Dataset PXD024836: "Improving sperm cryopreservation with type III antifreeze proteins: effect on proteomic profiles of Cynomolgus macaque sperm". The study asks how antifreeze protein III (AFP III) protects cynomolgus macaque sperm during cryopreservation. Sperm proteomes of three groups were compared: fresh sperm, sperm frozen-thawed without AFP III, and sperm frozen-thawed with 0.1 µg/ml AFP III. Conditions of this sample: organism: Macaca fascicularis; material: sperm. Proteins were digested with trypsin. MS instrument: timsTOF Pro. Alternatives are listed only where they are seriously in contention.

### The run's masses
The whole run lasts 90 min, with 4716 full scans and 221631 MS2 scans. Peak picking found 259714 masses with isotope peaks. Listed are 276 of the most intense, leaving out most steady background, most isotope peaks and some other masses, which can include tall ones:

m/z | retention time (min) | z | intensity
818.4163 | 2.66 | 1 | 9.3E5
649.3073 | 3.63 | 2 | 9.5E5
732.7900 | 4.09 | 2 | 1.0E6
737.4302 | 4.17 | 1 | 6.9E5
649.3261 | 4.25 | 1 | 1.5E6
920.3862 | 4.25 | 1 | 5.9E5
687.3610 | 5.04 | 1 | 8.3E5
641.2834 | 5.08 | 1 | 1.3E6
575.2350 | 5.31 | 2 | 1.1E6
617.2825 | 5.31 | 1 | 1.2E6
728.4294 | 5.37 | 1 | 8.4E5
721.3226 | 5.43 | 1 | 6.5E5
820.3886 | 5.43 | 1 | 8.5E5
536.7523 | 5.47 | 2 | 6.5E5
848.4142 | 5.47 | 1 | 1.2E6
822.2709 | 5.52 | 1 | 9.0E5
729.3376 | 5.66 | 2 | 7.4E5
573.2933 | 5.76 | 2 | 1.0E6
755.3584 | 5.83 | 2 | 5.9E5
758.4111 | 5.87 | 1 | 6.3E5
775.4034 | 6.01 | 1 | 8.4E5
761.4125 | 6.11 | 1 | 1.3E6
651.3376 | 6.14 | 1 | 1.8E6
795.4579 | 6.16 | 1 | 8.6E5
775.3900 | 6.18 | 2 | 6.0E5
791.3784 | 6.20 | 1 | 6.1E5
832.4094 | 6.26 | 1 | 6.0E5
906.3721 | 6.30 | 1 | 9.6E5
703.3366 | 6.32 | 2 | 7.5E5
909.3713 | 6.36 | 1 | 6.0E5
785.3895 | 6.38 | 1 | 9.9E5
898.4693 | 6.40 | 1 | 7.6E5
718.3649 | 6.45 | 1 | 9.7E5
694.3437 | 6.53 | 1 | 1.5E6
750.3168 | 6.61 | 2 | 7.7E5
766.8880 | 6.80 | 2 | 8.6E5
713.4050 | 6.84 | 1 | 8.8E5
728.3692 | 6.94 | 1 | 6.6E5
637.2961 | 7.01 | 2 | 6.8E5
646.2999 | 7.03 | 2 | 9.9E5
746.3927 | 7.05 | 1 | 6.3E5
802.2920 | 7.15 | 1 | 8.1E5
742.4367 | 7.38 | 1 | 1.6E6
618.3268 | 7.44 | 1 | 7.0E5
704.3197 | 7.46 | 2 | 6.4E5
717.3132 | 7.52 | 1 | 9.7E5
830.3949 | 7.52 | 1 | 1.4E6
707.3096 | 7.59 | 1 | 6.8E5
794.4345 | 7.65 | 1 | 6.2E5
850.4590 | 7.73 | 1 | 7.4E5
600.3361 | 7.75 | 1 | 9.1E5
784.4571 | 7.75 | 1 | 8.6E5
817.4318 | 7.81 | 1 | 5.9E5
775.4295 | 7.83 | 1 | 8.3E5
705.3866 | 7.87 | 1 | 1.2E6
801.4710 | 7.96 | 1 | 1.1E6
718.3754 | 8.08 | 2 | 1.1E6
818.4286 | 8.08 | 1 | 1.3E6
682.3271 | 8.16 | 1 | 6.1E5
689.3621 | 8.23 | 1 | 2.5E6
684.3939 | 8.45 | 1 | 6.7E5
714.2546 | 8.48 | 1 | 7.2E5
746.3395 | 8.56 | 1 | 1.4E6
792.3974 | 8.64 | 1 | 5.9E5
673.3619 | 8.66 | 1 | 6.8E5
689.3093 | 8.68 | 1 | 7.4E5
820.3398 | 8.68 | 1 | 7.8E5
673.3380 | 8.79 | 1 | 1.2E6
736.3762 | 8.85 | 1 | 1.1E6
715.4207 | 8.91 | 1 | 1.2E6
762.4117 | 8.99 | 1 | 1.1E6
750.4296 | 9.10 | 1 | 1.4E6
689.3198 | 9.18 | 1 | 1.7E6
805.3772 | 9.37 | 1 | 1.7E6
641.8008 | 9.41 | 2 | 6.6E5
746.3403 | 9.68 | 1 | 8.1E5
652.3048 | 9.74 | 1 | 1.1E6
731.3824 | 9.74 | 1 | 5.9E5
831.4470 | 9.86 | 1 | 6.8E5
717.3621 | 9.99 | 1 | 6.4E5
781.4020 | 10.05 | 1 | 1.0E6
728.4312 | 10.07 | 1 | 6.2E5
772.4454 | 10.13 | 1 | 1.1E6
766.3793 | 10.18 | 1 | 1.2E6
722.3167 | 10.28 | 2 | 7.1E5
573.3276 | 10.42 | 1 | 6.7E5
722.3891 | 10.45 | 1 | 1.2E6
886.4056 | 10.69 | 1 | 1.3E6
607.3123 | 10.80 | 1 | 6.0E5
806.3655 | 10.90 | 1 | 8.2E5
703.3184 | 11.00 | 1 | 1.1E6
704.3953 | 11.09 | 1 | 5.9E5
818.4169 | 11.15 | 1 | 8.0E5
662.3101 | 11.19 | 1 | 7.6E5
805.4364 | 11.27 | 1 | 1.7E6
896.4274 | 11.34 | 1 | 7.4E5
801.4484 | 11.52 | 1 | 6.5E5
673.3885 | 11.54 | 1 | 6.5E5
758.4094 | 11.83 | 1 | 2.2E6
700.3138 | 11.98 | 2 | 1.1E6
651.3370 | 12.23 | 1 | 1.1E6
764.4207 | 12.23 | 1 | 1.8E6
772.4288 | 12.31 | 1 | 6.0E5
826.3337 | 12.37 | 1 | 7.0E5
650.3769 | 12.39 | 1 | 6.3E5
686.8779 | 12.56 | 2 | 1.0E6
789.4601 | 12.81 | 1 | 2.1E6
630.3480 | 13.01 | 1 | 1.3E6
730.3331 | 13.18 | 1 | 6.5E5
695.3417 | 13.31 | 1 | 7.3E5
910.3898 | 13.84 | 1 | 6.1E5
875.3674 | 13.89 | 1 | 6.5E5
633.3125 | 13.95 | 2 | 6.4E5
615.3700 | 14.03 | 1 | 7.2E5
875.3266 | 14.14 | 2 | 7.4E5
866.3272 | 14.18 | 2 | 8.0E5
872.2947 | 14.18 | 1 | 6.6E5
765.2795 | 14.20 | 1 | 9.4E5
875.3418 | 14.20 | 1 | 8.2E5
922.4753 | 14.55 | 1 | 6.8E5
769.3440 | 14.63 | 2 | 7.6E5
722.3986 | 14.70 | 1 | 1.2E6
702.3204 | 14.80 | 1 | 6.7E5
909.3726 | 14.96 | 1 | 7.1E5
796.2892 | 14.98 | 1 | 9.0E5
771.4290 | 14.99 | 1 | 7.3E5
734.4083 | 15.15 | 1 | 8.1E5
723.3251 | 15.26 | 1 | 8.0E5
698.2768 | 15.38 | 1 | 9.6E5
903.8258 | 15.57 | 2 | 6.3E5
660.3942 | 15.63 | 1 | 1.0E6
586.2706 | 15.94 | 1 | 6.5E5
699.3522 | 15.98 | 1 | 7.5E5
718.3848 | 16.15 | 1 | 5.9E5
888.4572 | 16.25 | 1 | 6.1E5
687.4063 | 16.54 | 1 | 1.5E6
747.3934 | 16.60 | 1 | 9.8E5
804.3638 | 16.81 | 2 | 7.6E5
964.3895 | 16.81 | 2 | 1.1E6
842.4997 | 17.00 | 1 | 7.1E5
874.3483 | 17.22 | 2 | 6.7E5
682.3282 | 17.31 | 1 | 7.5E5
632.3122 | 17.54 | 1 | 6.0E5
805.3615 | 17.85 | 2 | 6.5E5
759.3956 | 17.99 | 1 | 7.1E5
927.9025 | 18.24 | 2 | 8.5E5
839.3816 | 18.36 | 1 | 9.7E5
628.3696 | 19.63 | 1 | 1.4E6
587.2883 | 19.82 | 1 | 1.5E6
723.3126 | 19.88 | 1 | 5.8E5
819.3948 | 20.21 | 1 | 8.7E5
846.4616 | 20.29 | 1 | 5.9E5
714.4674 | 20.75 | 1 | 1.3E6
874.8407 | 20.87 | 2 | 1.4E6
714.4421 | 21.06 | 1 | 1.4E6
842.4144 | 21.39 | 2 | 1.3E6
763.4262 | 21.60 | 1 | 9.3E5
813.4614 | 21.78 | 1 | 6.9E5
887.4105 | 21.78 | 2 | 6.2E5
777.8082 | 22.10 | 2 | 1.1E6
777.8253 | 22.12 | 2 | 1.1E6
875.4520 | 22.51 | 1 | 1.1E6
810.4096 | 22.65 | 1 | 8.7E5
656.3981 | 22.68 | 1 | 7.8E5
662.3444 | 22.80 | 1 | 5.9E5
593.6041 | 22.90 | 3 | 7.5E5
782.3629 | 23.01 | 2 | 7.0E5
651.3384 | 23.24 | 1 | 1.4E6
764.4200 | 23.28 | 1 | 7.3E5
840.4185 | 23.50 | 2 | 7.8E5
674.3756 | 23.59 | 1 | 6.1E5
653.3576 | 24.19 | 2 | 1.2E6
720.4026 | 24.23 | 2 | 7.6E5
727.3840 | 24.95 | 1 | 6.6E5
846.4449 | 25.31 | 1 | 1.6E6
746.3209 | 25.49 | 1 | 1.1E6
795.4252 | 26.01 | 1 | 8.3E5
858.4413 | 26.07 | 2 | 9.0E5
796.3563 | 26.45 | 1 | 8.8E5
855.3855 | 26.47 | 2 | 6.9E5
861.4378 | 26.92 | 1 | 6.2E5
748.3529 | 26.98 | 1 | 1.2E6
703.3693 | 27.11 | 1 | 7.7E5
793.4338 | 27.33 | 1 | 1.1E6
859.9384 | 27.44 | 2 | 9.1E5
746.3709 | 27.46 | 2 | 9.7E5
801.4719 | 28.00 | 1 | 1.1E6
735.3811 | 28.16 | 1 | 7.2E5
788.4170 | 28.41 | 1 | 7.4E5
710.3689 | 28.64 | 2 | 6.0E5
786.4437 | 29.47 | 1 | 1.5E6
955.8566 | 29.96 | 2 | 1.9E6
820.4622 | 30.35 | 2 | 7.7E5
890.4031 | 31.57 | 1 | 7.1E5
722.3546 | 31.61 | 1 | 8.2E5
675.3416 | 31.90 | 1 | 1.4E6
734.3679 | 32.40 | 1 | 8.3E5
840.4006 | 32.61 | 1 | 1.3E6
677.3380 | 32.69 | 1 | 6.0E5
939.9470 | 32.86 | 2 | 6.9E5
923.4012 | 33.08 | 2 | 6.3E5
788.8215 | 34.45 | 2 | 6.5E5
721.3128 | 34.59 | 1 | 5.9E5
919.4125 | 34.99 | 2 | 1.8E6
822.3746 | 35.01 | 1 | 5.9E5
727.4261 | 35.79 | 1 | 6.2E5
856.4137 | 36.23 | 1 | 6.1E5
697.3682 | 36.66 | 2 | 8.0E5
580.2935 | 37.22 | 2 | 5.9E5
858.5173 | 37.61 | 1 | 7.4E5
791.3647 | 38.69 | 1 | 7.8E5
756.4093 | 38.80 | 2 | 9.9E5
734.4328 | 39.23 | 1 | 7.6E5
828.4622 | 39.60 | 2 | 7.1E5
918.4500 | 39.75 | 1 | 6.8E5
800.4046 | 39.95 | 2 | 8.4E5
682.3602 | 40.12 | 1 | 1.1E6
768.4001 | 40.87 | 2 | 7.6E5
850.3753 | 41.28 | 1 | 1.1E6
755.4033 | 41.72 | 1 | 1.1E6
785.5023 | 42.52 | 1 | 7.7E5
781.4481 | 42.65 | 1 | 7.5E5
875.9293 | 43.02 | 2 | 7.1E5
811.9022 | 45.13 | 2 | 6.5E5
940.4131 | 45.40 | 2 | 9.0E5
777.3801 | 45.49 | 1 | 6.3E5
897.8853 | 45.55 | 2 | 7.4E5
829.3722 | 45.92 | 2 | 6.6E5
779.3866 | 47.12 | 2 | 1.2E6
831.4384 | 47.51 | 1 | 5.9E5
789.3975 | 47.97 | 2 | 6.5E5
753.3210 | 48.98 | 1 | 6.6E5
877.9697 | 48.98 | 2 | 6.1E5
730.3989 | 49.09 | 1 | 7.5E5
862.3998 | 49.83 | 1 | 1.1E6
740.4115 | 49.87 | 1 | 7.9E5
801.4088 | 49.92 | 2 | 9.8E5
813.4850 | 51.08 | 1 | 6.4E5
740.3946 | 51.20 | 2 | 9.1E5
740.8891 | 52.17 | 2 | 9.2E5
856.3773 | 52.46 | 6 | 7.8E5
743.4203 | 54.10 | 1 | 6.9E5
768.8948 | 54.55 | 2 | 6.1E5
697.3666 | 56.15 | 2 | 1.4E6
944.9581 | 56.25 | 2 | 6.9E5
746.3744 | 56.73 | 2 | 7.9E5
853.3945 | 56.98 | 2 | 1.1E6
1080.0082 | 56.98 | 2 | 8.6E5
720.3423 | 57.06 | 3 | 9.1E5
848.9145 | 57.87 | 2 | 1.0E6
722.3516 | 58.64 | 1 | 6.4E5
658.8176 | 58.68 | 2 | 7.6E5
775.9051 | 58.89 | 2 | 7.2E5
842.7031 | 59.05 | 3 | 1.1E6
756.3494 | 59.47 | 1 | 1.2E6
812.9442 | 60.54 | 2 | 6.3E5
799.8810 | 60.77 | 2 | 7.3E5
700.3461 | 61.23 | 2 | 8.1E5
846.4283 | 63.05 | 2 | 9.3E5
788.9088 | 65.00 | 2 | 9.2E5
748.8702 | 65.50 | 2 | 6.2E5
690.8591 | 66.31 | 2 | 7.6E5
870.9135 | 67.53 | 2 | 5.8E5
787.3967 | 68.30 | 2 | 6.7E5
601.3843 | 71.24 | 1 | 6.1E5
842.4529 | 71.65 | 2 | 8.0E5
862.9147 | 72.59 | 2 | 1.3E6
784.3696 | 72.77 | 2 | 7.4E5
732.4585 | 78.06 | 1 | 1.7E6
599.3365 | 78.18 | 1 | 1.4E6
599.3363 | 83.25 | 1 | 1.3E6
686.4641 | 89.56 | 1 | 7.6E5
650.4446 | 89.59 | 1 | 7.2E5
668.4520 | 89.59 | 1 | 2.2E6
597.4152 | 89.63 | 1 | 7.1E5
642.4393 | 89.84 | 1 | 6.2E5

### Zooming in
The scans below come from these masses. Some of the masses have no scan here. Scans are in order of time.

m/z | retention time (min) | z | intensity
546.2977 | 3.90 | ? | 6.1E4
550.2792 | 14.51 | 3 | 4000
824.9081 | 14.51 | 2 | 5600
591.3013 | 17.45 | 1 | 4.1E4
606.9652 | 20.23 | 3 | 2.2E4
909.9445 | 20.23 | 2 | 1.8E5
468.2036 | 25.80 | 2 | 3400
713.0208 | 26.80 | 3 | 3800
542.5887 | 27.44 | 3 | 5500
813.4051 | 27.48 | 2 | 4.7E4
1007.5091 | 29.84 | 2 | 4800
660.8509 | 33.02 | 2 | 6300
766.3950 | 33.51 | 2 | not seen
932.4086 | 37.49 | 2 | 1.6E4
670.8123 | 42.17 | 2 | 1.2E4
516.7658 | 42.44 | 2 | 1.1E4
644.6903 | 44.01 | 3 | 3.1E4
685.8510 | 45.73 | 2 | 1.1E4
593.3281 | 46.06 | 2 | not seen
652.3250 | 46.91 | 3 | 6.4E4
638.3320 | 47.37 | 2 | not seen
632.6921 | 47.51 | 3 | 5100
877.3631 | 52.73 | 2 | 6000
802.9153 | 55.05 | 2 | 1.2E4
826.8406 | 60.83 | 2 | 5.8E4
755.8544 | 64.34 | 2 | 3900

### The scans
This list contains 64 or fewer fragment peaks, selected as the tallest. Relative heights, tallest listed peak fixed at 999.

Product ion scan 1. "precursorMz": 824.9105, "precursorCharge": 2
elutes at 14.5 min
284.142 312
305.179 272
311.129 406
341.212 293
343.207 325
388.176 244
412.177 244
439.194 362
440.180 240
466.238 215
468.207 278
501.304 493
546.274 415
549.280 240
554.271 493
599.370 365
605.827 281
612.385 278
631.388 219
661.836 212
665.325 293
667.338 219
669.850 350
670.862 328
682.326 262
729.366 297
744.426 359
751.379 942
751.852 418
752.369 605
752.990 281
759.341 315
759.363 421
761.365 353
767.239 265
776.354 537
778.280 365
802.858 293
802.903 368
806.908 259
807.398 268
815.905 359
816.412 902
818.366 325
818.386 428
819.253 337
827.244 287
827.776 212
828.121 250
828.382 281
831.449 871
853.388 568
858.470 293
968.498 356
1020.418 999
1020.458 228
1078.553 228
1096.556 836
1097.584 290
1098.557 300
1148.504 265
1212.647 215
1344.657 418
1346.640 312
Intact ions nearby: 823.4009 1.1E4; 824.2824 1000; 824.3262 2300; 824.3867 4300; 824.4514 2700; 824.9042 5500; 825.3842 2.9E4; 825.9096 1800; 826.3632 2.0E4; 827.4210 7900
Candidates:
1) FYELQHSDKPVGTK, probability 99%
Peaks accounted for: y3+ 305.179; y5+ 501.304; y7+ 744.426; y8+ 831.449; y9+ 968.498; y10+ 1096.556; y12++ 669.850; y13++ 751.379; b3+ 440.180; b6+ 818.386; b8+ 1020.458; b11+ 1344.657; y10-H2O+ 1078.553; parent-H2O++ 815.905; parent-NH3++ 816.412; LQHS internal 466.238

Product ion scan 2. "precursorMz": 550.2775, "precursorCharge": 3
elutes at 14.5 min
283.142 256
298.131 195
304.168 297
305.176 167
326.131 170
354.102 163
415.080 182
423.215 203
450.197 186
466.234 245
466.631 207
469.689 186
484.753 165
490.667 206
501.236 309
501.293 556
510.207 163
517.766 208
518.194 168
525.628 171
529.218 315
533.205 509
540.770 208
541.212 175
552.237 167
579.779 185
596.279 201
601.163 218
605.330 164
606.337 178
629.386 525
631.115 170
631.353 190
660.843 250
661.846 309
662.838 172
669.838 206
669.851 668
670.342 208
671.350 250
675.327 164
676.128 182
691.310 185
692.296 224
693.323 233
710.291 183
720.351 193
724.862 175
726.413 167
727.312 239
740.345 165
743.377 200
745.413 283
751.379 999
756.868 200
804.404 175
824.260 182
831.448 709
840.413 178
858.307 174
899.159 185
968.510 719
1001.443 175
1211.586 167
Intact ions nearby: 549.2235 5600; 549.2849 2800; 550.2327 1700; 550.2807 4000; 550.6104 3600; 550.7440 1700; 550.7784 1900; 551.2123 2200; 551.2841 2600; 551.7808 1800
The same neutral mass as scan 1, at another charge and at about the same time. The peaks in common include that scan's y3+, y5+, y8+, y9+, y12++ and y13++.
Candidates:
1) FYELQHSDKPVGTK, probability 90%
Peaks accounted for: y3+ 305.176; y5+ 501.293; y6+ 629.386; y8+ 831.448; y9+ 968.510; y9++ 484.753; y11++ 605.330; y12++ 669.851; y13++ 751.379; y7-H2O+ 726.413; y12-H2O++ 660.843; a2+ 283.142; LQHS internal 466.234

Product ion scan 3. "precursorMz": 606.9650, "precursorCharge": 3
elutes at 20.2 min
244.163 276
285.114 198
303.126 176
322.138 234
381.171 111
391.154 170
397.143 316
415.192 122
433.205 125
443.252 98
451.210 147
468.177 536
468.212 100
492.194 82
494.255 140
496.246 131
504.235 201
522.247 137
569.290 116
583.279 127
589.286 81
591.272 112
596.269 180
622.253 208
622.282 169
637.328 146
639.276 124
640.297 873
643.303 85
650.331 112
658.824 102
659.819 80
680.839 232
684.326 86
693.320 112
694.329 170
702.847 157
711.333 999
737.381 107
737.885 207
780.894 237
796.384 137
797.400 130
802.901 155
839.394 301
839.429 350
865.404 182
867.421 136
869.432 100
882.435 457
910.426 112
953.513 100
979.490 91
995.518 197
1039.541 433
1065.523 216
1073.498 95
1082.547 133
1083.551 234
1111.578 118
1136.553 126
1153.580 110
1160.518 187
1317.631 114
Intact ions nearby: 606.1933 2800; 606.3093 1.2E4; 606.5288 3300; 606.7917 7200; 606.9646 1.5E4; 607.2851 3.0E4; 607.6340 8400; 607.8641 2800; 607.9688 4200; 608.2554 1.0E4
Candidates:
1) SQSLSYASLK[Carbamyl]AGSHDPK, probability 85%
2) none of these, probability 15%
Peaks accounted for: y2+ 244.163; y4+ 496.246; y5+ 583.279; y6+ 640.297; y7+ 711.333; y8+ 882.435; y9+ 995.518; y10+ 1082.547; y11+ 1153.580; y12++ 658.824; b3+ 303.126; y6-H2O+ 622.282; y7-H2O+ 693.320; y8-NH3+ 865.404; y8-NH3++ 433.205; y10-NH3+ 1065.523; y11-NH3+ 1136.553; b3-H2O+ 285.114; SYA internal 322.138; GSHD internal 397.143; SLSY internal 451.210

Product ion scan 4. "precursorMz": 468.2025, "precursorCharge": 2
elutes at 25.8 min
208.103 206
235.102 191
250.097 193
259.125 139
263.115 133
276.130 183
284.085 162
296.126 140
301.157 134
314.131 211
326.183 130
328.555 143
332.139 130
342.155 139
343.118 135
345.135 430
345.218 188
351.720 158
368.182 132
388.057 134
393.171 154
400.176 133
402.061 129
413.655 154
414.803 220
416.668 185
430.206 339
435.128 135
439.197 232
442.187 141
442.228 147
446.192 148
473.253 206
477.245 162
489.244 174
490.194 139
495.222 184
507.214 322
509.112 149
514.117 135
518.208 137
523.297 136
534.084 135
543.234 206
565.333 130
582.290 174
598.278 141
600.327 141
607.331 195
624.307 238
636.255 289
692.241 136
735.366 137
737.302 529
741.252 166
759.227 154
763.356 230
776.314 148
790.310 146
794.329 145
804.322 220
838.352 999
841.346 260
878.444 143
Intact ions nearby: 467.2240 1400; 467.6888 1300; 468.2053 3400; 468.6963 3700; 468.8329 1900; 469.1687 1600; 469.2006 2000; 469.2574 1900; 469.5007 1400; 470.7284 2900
Candidates:
1) PTTENMDK, probability 99%
Peaks accounted for: y3+ 393.171; y4+ 507.214; y5+ 636.255; y6+ 737.302; y7+ 838.352; b5+ 543.234; y4-NH3+ 490.194; TTE-H2O internal 314.131; TTE internal 332.139; TEN internal 345.135

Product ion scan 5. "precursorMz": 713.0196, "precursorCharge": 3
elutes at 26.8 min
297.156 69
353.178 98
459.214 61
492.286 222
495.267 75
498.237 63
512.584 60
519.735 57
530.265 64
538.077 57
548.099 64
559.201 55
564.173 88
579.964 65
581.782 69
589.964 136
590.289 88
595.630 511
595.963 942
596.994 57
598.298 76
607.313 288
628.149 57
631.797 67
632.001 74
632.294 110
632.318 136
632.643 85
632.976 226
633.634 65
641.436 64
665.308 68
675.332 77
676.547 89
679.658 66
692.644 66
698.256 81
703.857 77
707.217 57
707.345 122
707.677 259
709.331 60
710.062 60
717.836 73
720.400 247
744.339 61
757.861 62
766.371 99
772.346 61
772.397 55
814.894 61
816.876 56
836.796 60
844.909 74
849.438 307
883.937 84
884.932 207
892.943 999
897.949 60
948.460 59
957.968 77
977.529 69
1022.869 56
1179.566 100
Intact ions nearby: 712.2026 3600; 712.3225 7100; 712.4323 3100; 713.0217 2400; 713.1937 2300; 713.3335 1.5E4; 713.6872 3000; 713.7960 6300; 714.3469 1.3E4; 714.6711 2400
Candidates:
1) [Glu->pyro-Glu]-ELQPGSHVQSDKEIDAFVR, probability 35%
2) none of these, probability 65%
Peaks accounted for: y4+ 492.286; y5+ 607.313; y6+ 720.400; y7+ 849.438; y8+ 977.529; y12++ 703.857; y13++ 772.397; y16++ 892.943; y16+++ 595.630; b3+ 353.178; b13++ 709.331; y5-NH3+ 590.289; y10-NH3++ 581.782; y16-H2O++ 883.937; y17-NH3++ 948.460; parent-NH3+++ 707.345; QSDK internal 459.214; y16+++ isotope 595.963; parent-NH3+++ isotope 707.677

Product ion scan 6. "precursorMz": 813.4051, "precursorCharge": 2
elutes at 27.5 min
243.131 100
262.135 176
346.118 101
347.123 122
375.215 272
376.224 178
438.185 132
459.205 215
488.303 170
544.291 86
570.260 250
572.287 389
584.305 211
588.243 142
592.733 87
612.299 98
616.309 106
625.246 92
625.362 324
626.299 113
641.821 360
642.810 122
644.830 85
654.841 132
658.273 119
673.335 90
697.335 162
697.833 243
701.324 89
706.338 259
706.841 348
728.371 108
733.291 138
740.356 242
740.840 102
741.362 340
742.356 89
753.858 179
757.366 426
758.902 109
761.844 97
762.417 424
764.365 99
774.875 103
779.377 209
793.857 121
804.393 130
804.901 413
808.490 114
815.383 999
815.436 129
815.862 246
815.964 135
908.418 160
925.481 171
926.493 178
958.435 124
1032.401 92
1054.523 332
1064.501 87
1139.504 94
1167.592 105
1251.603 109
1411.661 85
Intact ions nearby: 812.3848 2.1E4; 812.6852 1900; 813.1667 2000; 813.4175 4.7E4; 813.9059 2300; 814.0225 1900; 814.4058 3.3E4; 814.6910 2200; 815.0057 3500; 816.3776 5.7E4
Candidates:
1) LTEDLEYHHLLDK, probability 99%
Peaks accounted for: y2+ 262.135; y3+ 375.215; y4+ 488.303; y5+ 625.362; y6+ 762.417; y7+ 925.481; y8+ 1054.523; y9+ 1167.592; y9++ 584.305; y10++ 641.821; y11+ 1411.661; y11++ 706.338; b4+ 459.205; b5+ 572.287; b6+ 701.324; b10+ 1251.603; b10++ 626.299; b12++ 740.356; y11-H2O++ 697.335; y11-NH3++ 697.833; a5+ 544.291; a6+ 673.335; parent-H2O++ 804.393; parent-NH3++ 804.901; YHH internal 438.185; y11++ isotope 706.841

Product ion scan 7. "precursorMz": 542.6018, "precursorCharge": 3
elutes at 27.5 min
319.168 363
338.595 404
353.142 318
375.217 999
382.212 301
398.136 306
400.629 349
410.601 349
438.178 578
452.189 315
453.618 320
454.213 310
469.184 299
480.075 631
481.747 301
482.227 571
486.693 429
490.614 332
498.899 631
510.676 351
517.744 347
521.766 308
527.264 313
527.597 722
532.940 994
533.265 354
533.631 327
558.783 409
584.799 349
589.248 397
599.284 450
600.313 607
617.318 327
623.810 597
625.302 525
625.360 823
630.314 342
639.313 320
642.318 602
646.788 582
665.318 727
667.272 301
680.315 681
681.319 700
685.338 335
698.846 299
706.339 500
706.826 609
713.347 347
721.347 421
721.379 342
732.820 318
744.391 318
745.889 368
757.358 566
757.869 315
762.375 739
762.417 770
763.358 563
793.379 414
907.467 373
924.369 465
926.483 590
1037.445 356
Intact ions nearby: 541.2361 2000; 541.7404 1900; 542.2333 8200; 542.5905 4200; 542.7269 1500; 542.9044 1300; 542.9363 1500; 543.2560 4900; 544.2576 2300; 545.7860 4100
Same neutral mass as scan 6, at another charge and at about the same time. The peaks in common include scan 6's y3+, y5+, y6+ and y11++.
Candidates:
1) LTEDLEYHHLLDK, probability 85%
2) none of these, probability 15%
Peaks accounted for: y3+ 375.217; y5+ 625.360; y6+ 762.417; y11++ 706.339; y7-H2O+ 907.467

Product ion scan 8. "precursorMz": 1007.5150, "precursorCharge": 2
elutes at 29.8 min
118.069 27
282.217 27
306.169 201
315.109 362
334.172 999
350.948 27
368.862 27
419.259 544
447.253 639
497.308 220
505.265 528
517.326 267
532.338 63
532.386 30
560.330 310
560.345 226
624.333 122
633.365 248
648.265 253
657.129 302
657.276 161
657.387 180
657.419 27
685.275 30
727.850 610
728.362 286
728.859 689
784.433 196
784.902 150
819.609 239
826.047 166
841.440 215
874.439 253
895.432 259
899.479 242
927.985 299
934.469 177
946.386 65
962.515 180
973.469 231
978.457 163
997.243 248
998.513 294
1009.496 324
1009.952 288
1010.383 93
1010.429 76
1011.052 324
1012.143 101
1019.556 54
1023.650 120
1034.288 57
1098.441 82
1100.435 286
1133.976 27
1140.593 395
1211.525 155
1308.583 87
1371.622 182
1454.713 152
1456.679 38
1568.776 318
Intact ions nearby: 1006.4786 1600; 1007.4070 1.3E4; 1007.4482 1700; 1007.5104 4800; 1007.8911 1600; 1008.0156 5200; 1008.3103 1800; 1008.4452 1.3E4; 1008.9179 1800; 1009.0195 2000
Candidates:
1) GYLLLPGC[Carbamidomethyl]PC[Carbamidomethyl]LHHHIVK, probability 90%
Peaks accounted for: y9+ 1140.593; y12++ 727.850; b3+ 334.172; b4+ 447.253; b5+ 560.330; b6+ 657.387; b8+ 874.439; b16++ 934.469; a4+ 419.259; a5+ 532.338; parent-H2O++ 998.513; PGC[Carbamidomethyl] internal 315.109; PGC[Carbamidomethyl]PC[Carbamidomethyl]L internal 685.275

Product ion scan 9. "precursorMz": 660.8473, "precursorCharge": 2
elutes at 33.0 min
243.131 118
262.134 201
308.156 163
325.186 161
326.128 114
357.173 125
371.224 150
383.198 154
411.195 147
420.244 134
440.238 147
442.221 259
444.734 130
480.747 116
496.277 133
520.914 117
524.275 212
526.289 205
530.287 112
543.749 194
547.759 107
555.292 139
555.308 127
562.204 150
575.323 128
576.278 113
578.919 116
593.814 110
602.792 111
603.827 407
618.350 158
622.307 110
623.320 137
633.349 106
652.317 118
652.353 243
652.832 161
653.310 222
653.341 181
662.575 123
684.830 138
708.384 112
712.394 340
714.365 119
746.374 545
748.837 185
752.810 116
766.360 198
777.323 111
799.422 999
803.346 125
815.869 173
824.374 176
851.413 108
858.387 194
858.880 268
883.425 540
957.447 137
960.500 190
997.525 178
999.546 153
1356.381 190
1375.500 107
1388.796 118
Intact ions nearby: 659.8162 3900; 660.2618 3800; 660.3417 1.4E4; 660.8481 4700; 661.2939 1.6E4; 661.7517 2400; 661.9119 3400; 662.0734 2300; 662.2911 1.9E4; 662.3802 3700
Candidates:
1) NPLLHAWQVDK, probability 99%
Peaks accounted for: y2+ 262.134; y6+ 746.374; y7+ 883.425; y7++ 442.221; y9++ 555.308; y10++ 603.827; b3+ 325.186; b5+ 575.323; b8+ 960.500; b8++ 480.747; b9++ 530.287; b3-NH3+ 308.156; parent-NH3++ 652.353

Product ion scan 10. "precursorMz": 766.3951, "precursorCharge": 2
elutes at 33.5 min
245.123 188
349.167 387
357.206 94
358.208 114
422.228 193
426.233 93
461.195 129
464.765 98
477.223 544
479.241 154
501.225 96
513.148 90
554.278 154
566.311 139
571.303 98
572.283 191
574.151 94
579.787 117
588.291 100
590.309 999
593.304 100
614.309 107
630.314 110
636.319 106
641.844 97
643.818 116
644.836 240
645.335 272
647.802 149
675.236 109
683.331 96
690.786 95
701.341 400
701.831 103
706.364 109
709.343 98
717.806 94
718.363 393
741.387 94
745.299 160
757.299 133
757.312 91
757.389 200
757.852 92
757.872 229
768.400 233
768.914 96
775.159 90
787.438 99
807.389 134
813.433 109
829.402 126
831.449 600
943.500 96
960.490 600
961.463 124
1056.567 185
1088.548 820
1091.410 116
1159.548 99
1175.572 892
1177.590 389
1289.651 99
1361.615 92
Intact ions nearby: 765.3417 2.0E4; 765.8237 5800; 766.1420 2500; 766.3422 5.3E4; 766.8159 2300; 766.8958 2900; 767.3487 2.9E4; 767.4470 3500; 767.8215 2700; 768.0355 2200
Candidates:
1) SGVLSQELQLQSDK, probability 99%
Peaks accounted for: y3+ 349.167; y4+ 477.223; y5+ 590.309; y6+ 718.363; y7+ 831.449; y8+ 960.490; y9+ 1088.548; y10+ 1175.572; y10++ 588.291; y11++ 644.836; b4+ 357.206; b7+ 701.341; y7-H2O+ 813.433; y10-NH3++ 579.787; y11-NH3++ 636.319; b5-H2O+ 426.233; b7-H2O+ 683.331; parent-H2O++ 757.389; parent-NH3++ 757.872; y11++ isotope 645.335

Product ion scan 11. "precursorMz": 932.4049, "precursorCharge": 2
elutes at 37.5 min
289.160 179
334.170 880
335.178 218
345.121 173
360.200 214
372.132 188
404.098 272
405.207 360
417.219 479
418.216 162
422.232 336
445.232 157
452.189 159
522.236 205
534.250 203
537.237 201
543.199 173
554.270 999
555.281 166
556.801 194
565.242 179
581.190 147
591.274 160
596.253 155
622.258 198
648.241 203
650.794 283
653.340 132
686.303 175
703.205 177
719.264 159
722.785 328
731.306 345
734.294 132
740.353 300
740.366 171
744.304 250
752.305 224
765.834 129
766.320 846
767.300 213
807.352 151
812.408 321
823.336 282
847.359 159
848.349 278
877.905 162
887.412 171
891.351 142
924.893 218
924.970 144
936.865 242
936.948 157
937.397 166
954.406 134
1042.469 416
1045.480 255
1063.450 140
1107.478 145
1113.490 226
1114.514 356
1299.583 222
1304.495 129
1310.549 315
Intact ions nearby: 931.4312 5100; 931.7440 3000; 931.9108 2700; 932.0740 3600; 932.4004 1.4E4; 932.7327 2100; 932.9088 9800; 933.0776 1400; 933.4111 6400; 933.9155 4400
Candidates:
1) GLYAC[Carbamidomethyl]GEAAC[Carbamidomethyl]ASVHGANR, probability 99%
Peaks accounted for: y2+ 289.160; y3+ 360.200; y4+ 417.219; y5+ 554.270; y6+ 653.340; y7+ 740.366; y10+ 1042.469; y11+ 1113.490; y13+ 1299.583; y15++ 765.834; y16++ 847.359; b3+ 334.170; b4+ 405.207; b5+ 565.242; b6+ 622.258; b13+ 1310.549; y9-NH3+ 954.406

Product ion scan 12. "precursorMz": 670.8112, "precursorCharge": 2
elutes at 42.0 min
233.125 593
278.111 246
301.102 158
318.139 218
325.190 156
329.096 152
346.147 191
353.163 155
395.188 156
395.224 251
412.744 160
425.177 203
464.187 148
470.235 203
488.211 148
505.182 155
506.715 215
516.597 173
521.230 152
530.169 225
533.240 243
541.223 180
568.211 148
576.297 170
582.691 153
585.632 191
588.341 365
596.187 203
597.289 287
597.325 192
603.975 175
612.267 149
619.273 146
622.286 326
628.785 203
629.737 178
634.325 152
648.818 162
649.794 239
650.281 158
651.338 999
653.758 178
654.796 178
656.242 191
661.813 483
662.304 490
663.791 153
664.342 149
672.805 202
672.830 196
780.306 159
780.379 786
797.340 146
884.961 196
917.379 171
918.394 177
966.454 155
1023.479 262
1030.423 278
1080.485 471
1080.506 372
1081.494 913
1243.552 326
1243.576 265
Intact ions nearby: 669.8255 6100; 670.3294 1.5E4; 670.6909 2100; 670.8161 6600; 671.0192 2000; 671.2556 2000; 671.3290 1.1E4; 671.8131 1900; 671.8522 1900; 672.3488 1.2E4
Candidates:
1) PYGGWEGQATFK, probability 99%
Peaks accounted for: y3+ 395.224; y6+ 651.338; y7+ 780.379; y8+ 966.454; y9+ 1023.479; y10+ 1080.506; y11+ 1243.576; y11++ 622.286; b3+ 318.139; y5-H2O+ 576.297; b10-NH3+ 1030.423; a2+ 233.125; parent-H2O++ 661.813; parent-NH3++ 662.304; YGG internal 278.111; YGGW internal 464.187

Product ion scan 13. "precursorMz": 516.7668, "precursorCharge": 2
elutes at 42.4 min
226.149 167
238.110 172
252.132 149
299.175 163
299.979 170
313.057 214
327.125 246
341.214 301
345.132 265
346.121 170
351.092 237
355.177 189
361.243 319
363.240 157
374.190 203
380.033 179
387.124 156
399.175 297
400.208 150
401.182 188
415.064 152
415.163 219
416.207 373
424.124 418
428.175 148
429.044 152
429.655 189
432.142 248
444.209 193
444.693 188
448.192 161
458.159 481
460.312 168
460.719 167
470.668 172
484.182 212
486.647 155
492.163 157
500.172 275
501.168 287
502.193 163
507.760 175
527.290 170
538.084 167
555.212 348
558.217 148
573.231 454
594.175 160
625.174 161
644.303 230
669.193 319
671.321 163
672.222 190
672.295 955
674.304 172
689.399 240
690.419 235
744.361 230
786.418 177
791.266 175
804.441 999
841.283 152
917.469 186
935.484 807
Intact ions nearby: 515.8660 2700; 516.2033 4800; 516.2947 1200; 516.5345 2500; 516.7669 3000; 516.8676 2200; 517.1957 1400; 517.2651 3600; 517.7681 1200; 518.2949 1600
Candidates:
1) PMDGTAVITK, probability 98%
Peaks accounted for: y3+ 361.243; y4+ 460.312; y8+ 804.441; y9+ 935.484; b5+ 502.193; b6+ 573.231; b7+ 672.295; y9-H2O+ 917.469; b5-H2O+ 484.182; a7+ 644.303; parent-H2O++ 507.760

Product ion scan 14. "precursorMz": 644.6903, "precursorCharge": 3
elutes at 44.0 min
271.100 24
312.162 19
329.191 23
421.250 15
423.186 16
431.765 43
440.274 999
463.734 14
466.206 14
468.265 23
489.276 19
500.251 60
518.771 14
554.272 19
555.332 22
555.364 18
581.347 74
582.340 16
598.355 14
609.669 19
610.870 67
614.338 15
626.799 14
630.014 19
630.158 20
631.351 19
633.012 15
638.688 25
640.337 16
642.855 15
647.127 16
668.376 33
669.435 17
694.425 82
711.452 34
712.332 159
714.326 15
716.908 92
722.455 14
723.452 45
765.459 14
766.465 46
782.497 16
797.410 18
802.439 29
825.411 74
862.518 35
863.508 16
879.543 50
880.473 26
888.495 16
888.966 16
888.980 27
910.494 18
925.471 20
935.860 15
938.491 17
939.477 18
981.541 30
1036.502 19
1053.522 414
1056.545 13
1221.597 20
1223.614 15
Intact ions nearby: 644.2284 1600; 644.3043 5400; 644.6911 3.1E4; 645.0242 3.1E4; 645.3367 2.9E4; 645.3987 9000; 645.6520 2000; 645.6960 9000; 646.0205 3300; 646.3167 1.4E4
Candidates:
1) GATNRPDIIDPAILRPGR, probability 70%
2) GATNRPDLLDPALLRPGR, probability 15%
Fragments explained for the first candidate: y3+ 329.191; y6+ 711.452; y7+ 782.497; y8+ 879.543; y8++ 440.274; y11++ 610.870; y13++ 716.908; b5+ 500.251; b7+ 712.332; b8+ 825.411; b9+ 938.491; b10+ 1053.522; b12+ 1221.597; b15++ 802.439; y3-NH3+ 312.162; y4-NH3+ 468.265; y5-NH3+ 581.347; y6-NH3+ 694.425; y7-NH3+ 765.459; y8-NH3+ 862.518; y8-NH3++ 431.765; y9-NH3++ 489.276; b10-NH3+ 1036.502; a9+ 910.494; parent-H2O+++ 638.688; PDIID internal 554.272

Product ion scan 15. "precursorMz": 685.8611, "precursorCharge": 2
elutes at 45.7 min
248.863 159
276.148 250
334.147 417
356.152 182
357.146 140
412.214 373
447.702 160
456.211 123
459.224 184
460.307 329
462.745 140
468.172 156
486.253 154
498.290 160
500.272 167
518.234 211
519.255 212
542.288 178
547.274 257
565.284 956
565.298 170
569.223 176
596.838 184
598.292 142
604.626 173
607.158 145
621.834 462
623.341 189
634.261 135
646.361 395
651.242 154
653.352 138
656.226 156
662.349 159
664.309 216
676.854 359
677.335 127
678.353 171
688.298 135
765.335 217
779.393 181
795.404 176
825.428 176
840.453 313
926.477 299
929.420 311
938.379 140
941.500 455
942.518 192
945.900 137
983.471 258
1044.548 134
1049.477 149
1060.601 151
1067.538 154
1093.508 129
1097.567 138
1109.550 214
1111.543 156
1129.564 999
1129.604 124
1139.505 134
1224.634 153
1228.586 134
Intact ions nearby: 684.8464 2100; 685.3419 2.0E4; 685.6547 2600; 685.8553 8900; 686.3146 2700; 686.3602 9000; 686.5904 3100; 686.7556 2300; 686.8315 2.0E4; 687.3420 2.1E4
Candidates:
1) GAISTTGHGESILK, probability 99%
Peaks accounted for: y4+ 460.307; y6+ 646.361; y8+ 840.453; y9+ 941.500; y11+ 1129.604; y11++ 565.298; y12++ 621.834; b10++ 456.211; b12+ 1111.543; b13+ 1224.634; y9-NH3++ 462.745; b5-H2O+ 412.214; b12-H2O+ 1093.508; b12-H2O++ 547.274; parent-H2O++ 676.854

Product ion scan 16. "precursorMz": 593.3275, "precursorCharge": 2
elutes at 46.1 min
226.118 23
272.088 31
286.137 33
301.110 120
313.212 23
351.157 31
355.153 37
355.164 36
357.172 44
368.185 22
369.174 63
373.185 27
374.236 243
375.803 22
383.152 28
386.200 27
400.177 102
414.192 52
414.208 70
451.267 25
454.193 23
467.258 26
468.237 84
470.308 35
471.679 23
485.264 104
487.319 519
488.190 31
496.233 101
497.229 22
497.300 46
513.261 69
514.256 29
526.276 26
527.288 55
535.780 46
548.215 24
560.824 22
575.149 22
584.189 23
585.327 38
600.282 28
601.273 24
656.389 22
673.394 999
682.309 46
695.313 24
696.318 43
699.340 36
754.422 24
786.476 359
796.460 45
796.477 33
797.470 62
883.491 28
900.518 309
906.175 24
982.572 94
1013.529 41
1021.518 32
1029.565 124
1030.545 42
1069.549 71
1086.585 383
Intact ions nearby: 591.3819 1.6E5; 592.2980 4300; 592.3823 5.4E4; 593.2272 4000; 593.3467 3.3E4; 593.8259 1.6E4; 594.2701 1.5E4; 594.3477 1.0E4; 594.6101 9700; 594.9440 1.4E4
Candidates:
1) VGENIWLGGIK, probability 99%
Peaks accounted for: y4+ 374.236; y5+ 487.319; y6+ 673.394; y7+ 786.476; y8+ 900.518; y9+ 1029.565; y10+ 1086.585; b3+ 286.137; b4+ 400.177; b5+ 513.261; b6+ 699.340; y8-NH3+ 883.491; y10-NH3+ 1069.549; b4-NH3+ 383.152; b5-NH3+ 496.233; b6-NH3+ 682.309; a5+ 485.264; GEN internal 301.110; ENI internal 357.172; GENI internal 414.192; NIW internal 414.208

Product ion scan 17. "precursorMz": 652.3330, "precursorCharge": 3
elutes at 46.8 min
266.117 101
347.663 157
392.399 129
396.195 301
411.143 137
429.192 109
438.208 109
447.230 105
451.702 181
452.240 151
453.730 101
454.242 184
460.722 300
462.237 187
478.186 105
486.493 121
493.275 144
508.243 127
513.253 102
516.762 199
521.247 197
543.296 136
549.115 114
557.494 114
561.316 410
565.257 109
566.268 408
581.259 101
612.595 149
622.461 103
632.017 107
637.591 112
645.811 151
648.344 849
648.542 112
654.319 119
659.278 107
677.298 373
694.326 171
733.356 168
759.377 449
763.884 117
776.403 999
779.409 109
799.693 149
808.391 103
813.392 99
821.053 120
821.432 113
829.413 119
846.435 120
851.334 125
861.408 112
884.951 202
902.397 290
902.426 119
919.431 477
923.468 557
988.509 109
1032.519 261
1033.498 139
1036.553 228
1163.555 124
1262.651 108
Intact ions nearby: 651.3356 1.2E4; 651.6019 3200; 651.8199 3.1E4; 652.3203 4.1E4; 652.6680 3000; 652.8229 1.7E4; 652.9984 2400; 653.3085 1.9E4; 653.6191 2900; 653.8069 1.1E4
Candidates:
1) WELHQPQLFQSETLAK, probability 99%
Peaks accounted for: y5+ 561.316; y6+ 648.344; y7+ 776.403; y8+ 923.468; y8++ 462.237; y9+ 1036.553; y13++ 763.884; y15++ 884.951; b4+ 566.268; b5+ 694.326; b5++ 347.663; b6++ 396.195; b7+ 919.431; b8+ 1032.519; b8++ 516.762; b10++ 654.319; y5-H2O+ 543.296; y7-NH3+ 759.377; y8-NH3++ 453.730; b5-NH3+ 677.298; b7-NH3+ 902.397; b7-NH3++ 451.702; b8-NH3++ 508.243; b10-NH3++ 645.811

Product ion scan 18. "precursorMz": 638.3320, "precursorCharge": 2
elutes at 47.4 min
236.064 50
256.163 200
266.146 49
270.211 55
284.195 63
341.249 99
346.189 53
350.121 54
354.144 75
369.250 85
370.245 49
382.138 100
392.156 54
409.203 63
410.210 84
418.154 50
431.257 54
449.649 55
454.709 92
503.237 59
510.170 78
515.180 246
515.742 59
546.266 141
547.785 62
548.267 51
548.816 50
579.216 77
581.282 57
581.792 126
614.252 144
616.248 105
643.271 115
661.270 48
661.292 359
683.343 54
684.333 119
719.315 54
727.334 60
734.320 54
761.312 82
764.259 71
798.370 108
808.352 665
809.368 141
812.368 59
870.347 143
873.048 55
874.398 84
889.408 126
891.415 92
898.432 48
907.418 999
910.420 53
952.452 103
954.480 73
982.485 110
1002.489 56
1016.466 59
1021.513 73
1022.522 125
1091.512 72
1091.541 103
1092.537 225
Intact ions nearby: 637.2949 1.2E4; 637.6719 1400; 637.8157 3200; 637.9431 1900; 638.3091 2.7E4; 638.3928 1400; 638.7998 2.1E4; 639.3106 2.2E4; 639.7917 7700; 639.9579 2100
Candidates:
1) LAAIVFDHDFK, probability 99%
Peaks accounted for: y3+ 409.203; y4+ 546.266; y5+ 661.292; y6+ 808.352; y7+ 907.418; y9+ 1091.541; y10++ 581.792; b3+ 256.163; b4+ 369.250; b9+ 982.485; y5-H2O+ 643.271; y7-H2O+ 889.408; y8-H2O+ 1002.489; a4+ 341.249; AIV internal 284.195; AIVF internal 431.257; FDHD internal 515.180

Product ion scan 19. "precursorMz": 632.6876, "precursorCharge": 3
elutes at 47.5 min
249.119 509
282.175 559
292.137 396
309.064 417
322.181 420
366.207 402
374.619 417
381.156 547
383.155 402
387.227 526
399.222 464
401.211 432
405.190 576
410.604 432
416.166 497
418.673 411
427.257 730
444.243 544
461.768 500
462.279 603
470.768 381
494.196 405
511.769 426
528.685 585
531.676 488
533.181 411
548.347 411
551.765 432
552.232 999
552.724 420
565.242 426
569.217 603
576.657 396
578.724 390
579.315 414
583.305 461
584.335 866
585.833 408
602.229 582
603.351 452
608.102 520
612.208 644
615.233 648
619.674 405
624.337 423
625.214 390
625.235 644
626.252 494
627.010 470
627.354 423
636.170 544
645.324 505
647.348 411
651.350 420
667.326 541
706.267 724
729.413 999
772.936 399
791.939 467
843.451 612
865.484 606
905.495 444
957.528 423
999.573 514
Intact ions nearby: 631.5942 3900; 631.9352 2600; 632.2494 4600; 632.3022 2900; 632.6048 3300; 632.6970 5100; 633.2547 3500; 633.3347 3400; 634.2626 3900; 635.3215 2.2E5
Candidates:
1) PAIAHLIHSLNPVKEEK, probability 50%
2) none of these, probability 50%
Peaks accounted for: y3+ 405.190; y6+ 729.413; y7+ 843.451; y11++ 647.348; y15+++ 576.657; b3+ 282.175; b6+ 603.351; b8++ 427.257; b9++ 470.768; b11++ 584.335; b9-H2O++ 461.768; b12-NH3++ 624.337; parent-NH3+++ 627.010

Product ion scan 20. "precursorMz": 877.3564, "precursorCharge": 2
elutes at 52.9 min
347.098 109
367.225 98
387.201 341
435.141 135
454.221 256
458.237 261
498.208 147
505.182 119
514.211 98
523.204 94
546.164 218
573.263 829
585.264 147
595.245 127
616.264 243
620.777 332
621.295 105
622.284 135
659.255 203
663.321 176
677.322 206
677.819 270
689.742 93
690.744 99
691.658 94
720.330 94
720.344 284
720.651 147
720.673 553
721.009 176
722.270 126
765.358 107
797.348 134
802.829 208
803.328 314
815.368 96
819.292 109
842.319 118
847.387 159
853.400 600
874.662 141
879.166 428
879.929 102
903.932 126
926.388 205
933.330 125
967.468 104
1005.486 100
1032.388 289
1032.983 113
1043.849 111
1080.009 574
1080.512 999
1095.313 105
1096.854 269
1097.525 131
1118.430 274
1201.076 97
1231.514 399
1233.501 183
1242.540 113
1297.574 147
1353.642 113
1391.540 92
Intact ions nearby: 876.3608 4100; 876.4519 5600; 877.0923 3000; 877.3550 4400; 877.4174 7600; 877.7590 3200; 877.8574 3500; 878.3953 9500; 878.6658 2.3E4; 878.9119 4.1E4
Candidates:
1) ILC[Carbamidomethyl]ADPC[Carbamidomethyl]C[Carbamidomethyl]QIC[Carbamidomethyl]NVM, probability 85%
2) none of these, probability 15%
Peaks accounted for: b3+ 387.201; b4+ 458.237; b5+ 573.263; b9+ 1118.430; b10+ 1231.514; b11+ 1391.540; y4-H2O+ 505.182

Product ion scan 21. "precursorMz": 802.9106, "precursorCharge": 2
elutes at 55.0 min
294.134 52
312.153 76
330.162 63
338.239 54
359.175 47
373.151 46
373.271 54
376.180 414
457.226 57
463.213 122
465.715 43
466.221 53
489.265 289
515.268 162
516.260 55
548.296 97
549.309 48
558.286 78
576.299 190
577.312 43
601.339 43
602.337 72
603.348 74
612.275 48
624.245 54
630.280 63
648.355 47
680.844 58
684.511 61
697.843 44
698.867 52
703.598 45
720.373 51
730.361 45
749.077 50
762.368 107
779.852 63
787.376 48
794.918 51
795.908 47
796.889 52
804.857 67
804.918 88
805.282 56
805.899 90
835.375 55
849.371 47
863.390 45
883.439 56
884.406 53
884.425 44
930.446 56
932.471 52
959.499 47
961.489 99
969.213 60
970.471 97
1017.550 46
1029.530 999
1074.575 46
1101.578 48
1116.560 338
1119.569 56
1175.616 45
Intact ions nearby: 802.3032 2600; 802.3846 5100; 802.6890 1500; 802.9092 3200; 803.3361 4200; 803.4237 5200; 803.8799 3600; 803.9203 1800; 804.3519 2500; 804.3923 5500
Candidates:
1) FVELSPGLC[Carbamidomethyl]LQDVK, probability 90%
Peaks accounted for: y5+ 602.337; y6+ 762.368; y8+ 932.471; y9+ 1029.530; y9++ 515.268; b3+ 376.180; b4+ 489.265; b5+ 576.299; b7+ 730.361; b10+ 1116.560; y13-H2O++ 720.373; b5-H2O+ 558.286; ELS-H2O internal 312.153; ELS internal 330.162

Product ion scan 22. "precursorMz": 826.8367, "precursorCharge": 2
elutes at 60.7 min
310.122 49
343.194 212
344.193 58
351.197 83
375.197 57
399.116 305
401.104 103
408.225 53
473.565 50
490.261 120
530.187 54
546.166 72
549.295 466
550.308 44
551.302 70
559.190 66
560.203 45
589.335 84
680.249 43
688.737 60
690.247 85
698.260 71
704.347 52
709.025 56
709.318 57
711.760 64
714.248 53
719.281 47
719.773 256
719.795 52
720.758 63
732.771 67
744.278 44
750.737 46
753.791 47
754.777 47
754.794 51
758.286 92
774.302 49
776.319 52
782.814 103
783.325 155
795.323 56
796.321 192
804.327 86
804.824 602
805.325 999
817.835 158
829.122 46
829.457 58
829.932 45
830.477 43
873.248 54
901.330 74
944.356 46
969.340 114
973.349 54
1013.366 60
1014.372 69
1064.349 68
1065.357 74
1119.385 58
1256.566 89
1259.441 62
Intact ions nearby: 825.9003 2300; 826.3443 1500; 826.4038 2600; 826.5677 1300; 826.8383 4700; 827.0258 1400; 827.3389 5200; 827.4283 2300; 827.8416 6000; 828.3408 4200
Candidates:
1) DEGEGAAGAGDHQDPNL, probability 45%
2) none of these, probability 55%
Peaks accounted for: y3+ 343.194; b6+ 559.190; b9+ 758.286; parent-H2O++ 817.835

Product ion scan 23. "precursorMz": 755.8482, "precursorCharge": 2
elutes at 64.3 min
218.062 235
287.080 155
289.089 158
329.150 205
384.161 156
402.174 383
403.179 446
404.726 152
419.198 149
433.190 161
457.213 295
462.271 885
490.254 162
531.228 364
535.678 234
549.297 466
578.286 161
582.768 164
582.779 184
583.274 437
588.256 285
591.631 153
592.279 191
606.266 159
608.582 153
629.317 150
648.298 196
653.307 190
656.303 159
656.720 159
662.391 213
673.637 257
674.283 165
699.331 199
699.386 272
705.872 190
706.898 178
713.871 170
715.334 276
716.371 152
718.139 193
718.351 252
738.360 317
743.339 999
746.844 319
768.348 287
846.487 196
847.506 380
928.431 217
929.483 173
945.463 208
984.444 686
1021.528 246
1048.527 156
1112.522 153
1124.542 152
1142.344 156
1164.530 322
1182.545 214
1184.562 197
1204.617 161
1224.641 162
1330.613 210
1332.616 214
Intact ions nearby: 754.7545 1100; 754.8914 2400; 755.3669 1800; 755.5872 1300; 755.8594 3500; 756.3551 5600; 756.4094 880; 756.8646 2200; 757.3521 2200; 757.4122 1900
Candidates:
1) WPYPQAPSGPTFY, probability 35%
2) none of these, probability 65%
Peaks accounted for: y2+ 329.150; y7+ 768.348; b6+ 743.339; b9+ 984.444; b11+ 1182.545; b11-H2O+ 1164.530; a3+ 419.198; parent-H2O++ 746.844

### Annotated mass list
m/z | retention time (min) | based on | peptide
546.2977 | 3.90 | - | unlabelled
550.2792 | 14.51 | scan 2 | FYELQHSDKPVGTK
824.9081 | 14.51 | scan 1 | FYELQHSDKPVGTK
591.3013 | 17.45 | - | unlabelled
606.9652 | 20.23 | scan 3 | SQSLSYASLK[Carbamyl]AGSHDPK
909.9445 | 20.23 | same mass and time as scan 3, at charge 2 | SQSLSYASLK[Carbamyl]AGSHDPK
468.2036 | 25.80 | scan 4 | PTTENMDK
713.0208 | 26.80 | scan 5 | [Glu->pyro-Glu]-ELQPGSHVQSDKEIDAFVR (only a guess)
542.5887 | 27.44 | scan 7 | LTEDLEYHHLLDK
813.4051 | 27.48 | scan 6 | LTEDLEYHHLLDK
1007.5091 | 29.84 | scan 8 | GYLLLPGC[Carbamidomethyl]PC[Carbamidomethyl]LHHHIVK
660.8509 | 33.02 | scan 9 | NPLLHAWQVDK
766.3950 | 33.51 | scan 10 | SGVLSQELQLQSDK
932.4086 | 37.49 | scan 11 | GLYAC[Carbamidomethyl]GEAAC[Carbamidomethyl]ASVHGANR
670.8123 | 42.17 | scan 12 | PYGGWEGQATFK
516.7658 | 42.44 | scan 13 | PMDGTAVITK
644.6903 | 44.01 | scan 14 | GATNRPDIIDPAILRPGR (I or L uncertain)
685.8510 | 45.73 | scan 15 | GAISTTGHGESILK
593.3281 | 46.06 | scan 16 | VGENIWLGGIK
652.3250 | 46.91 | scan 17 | WELHQPQLFQSETLAK
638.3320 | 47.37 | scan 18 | LAAIVFDHDFK
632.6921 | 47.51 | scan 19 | PAIAHLIHSLNPVKEEK (only a guess)
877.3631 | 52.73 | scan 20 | ILC[Carbamidomethyl]ADPC[Carbamidomethyl]C[Carbamidomethyl]QIC[Carbamidomethyl]NVM
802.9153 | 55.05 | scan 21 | FVELSPGLC[Carbamidomethyl]LQDVK
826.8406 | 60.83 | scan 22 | DEGEGAAGAGDHQDPNL (only a guess)
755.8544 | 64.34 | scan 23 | WPYPQAPSGPTFY (only a guess)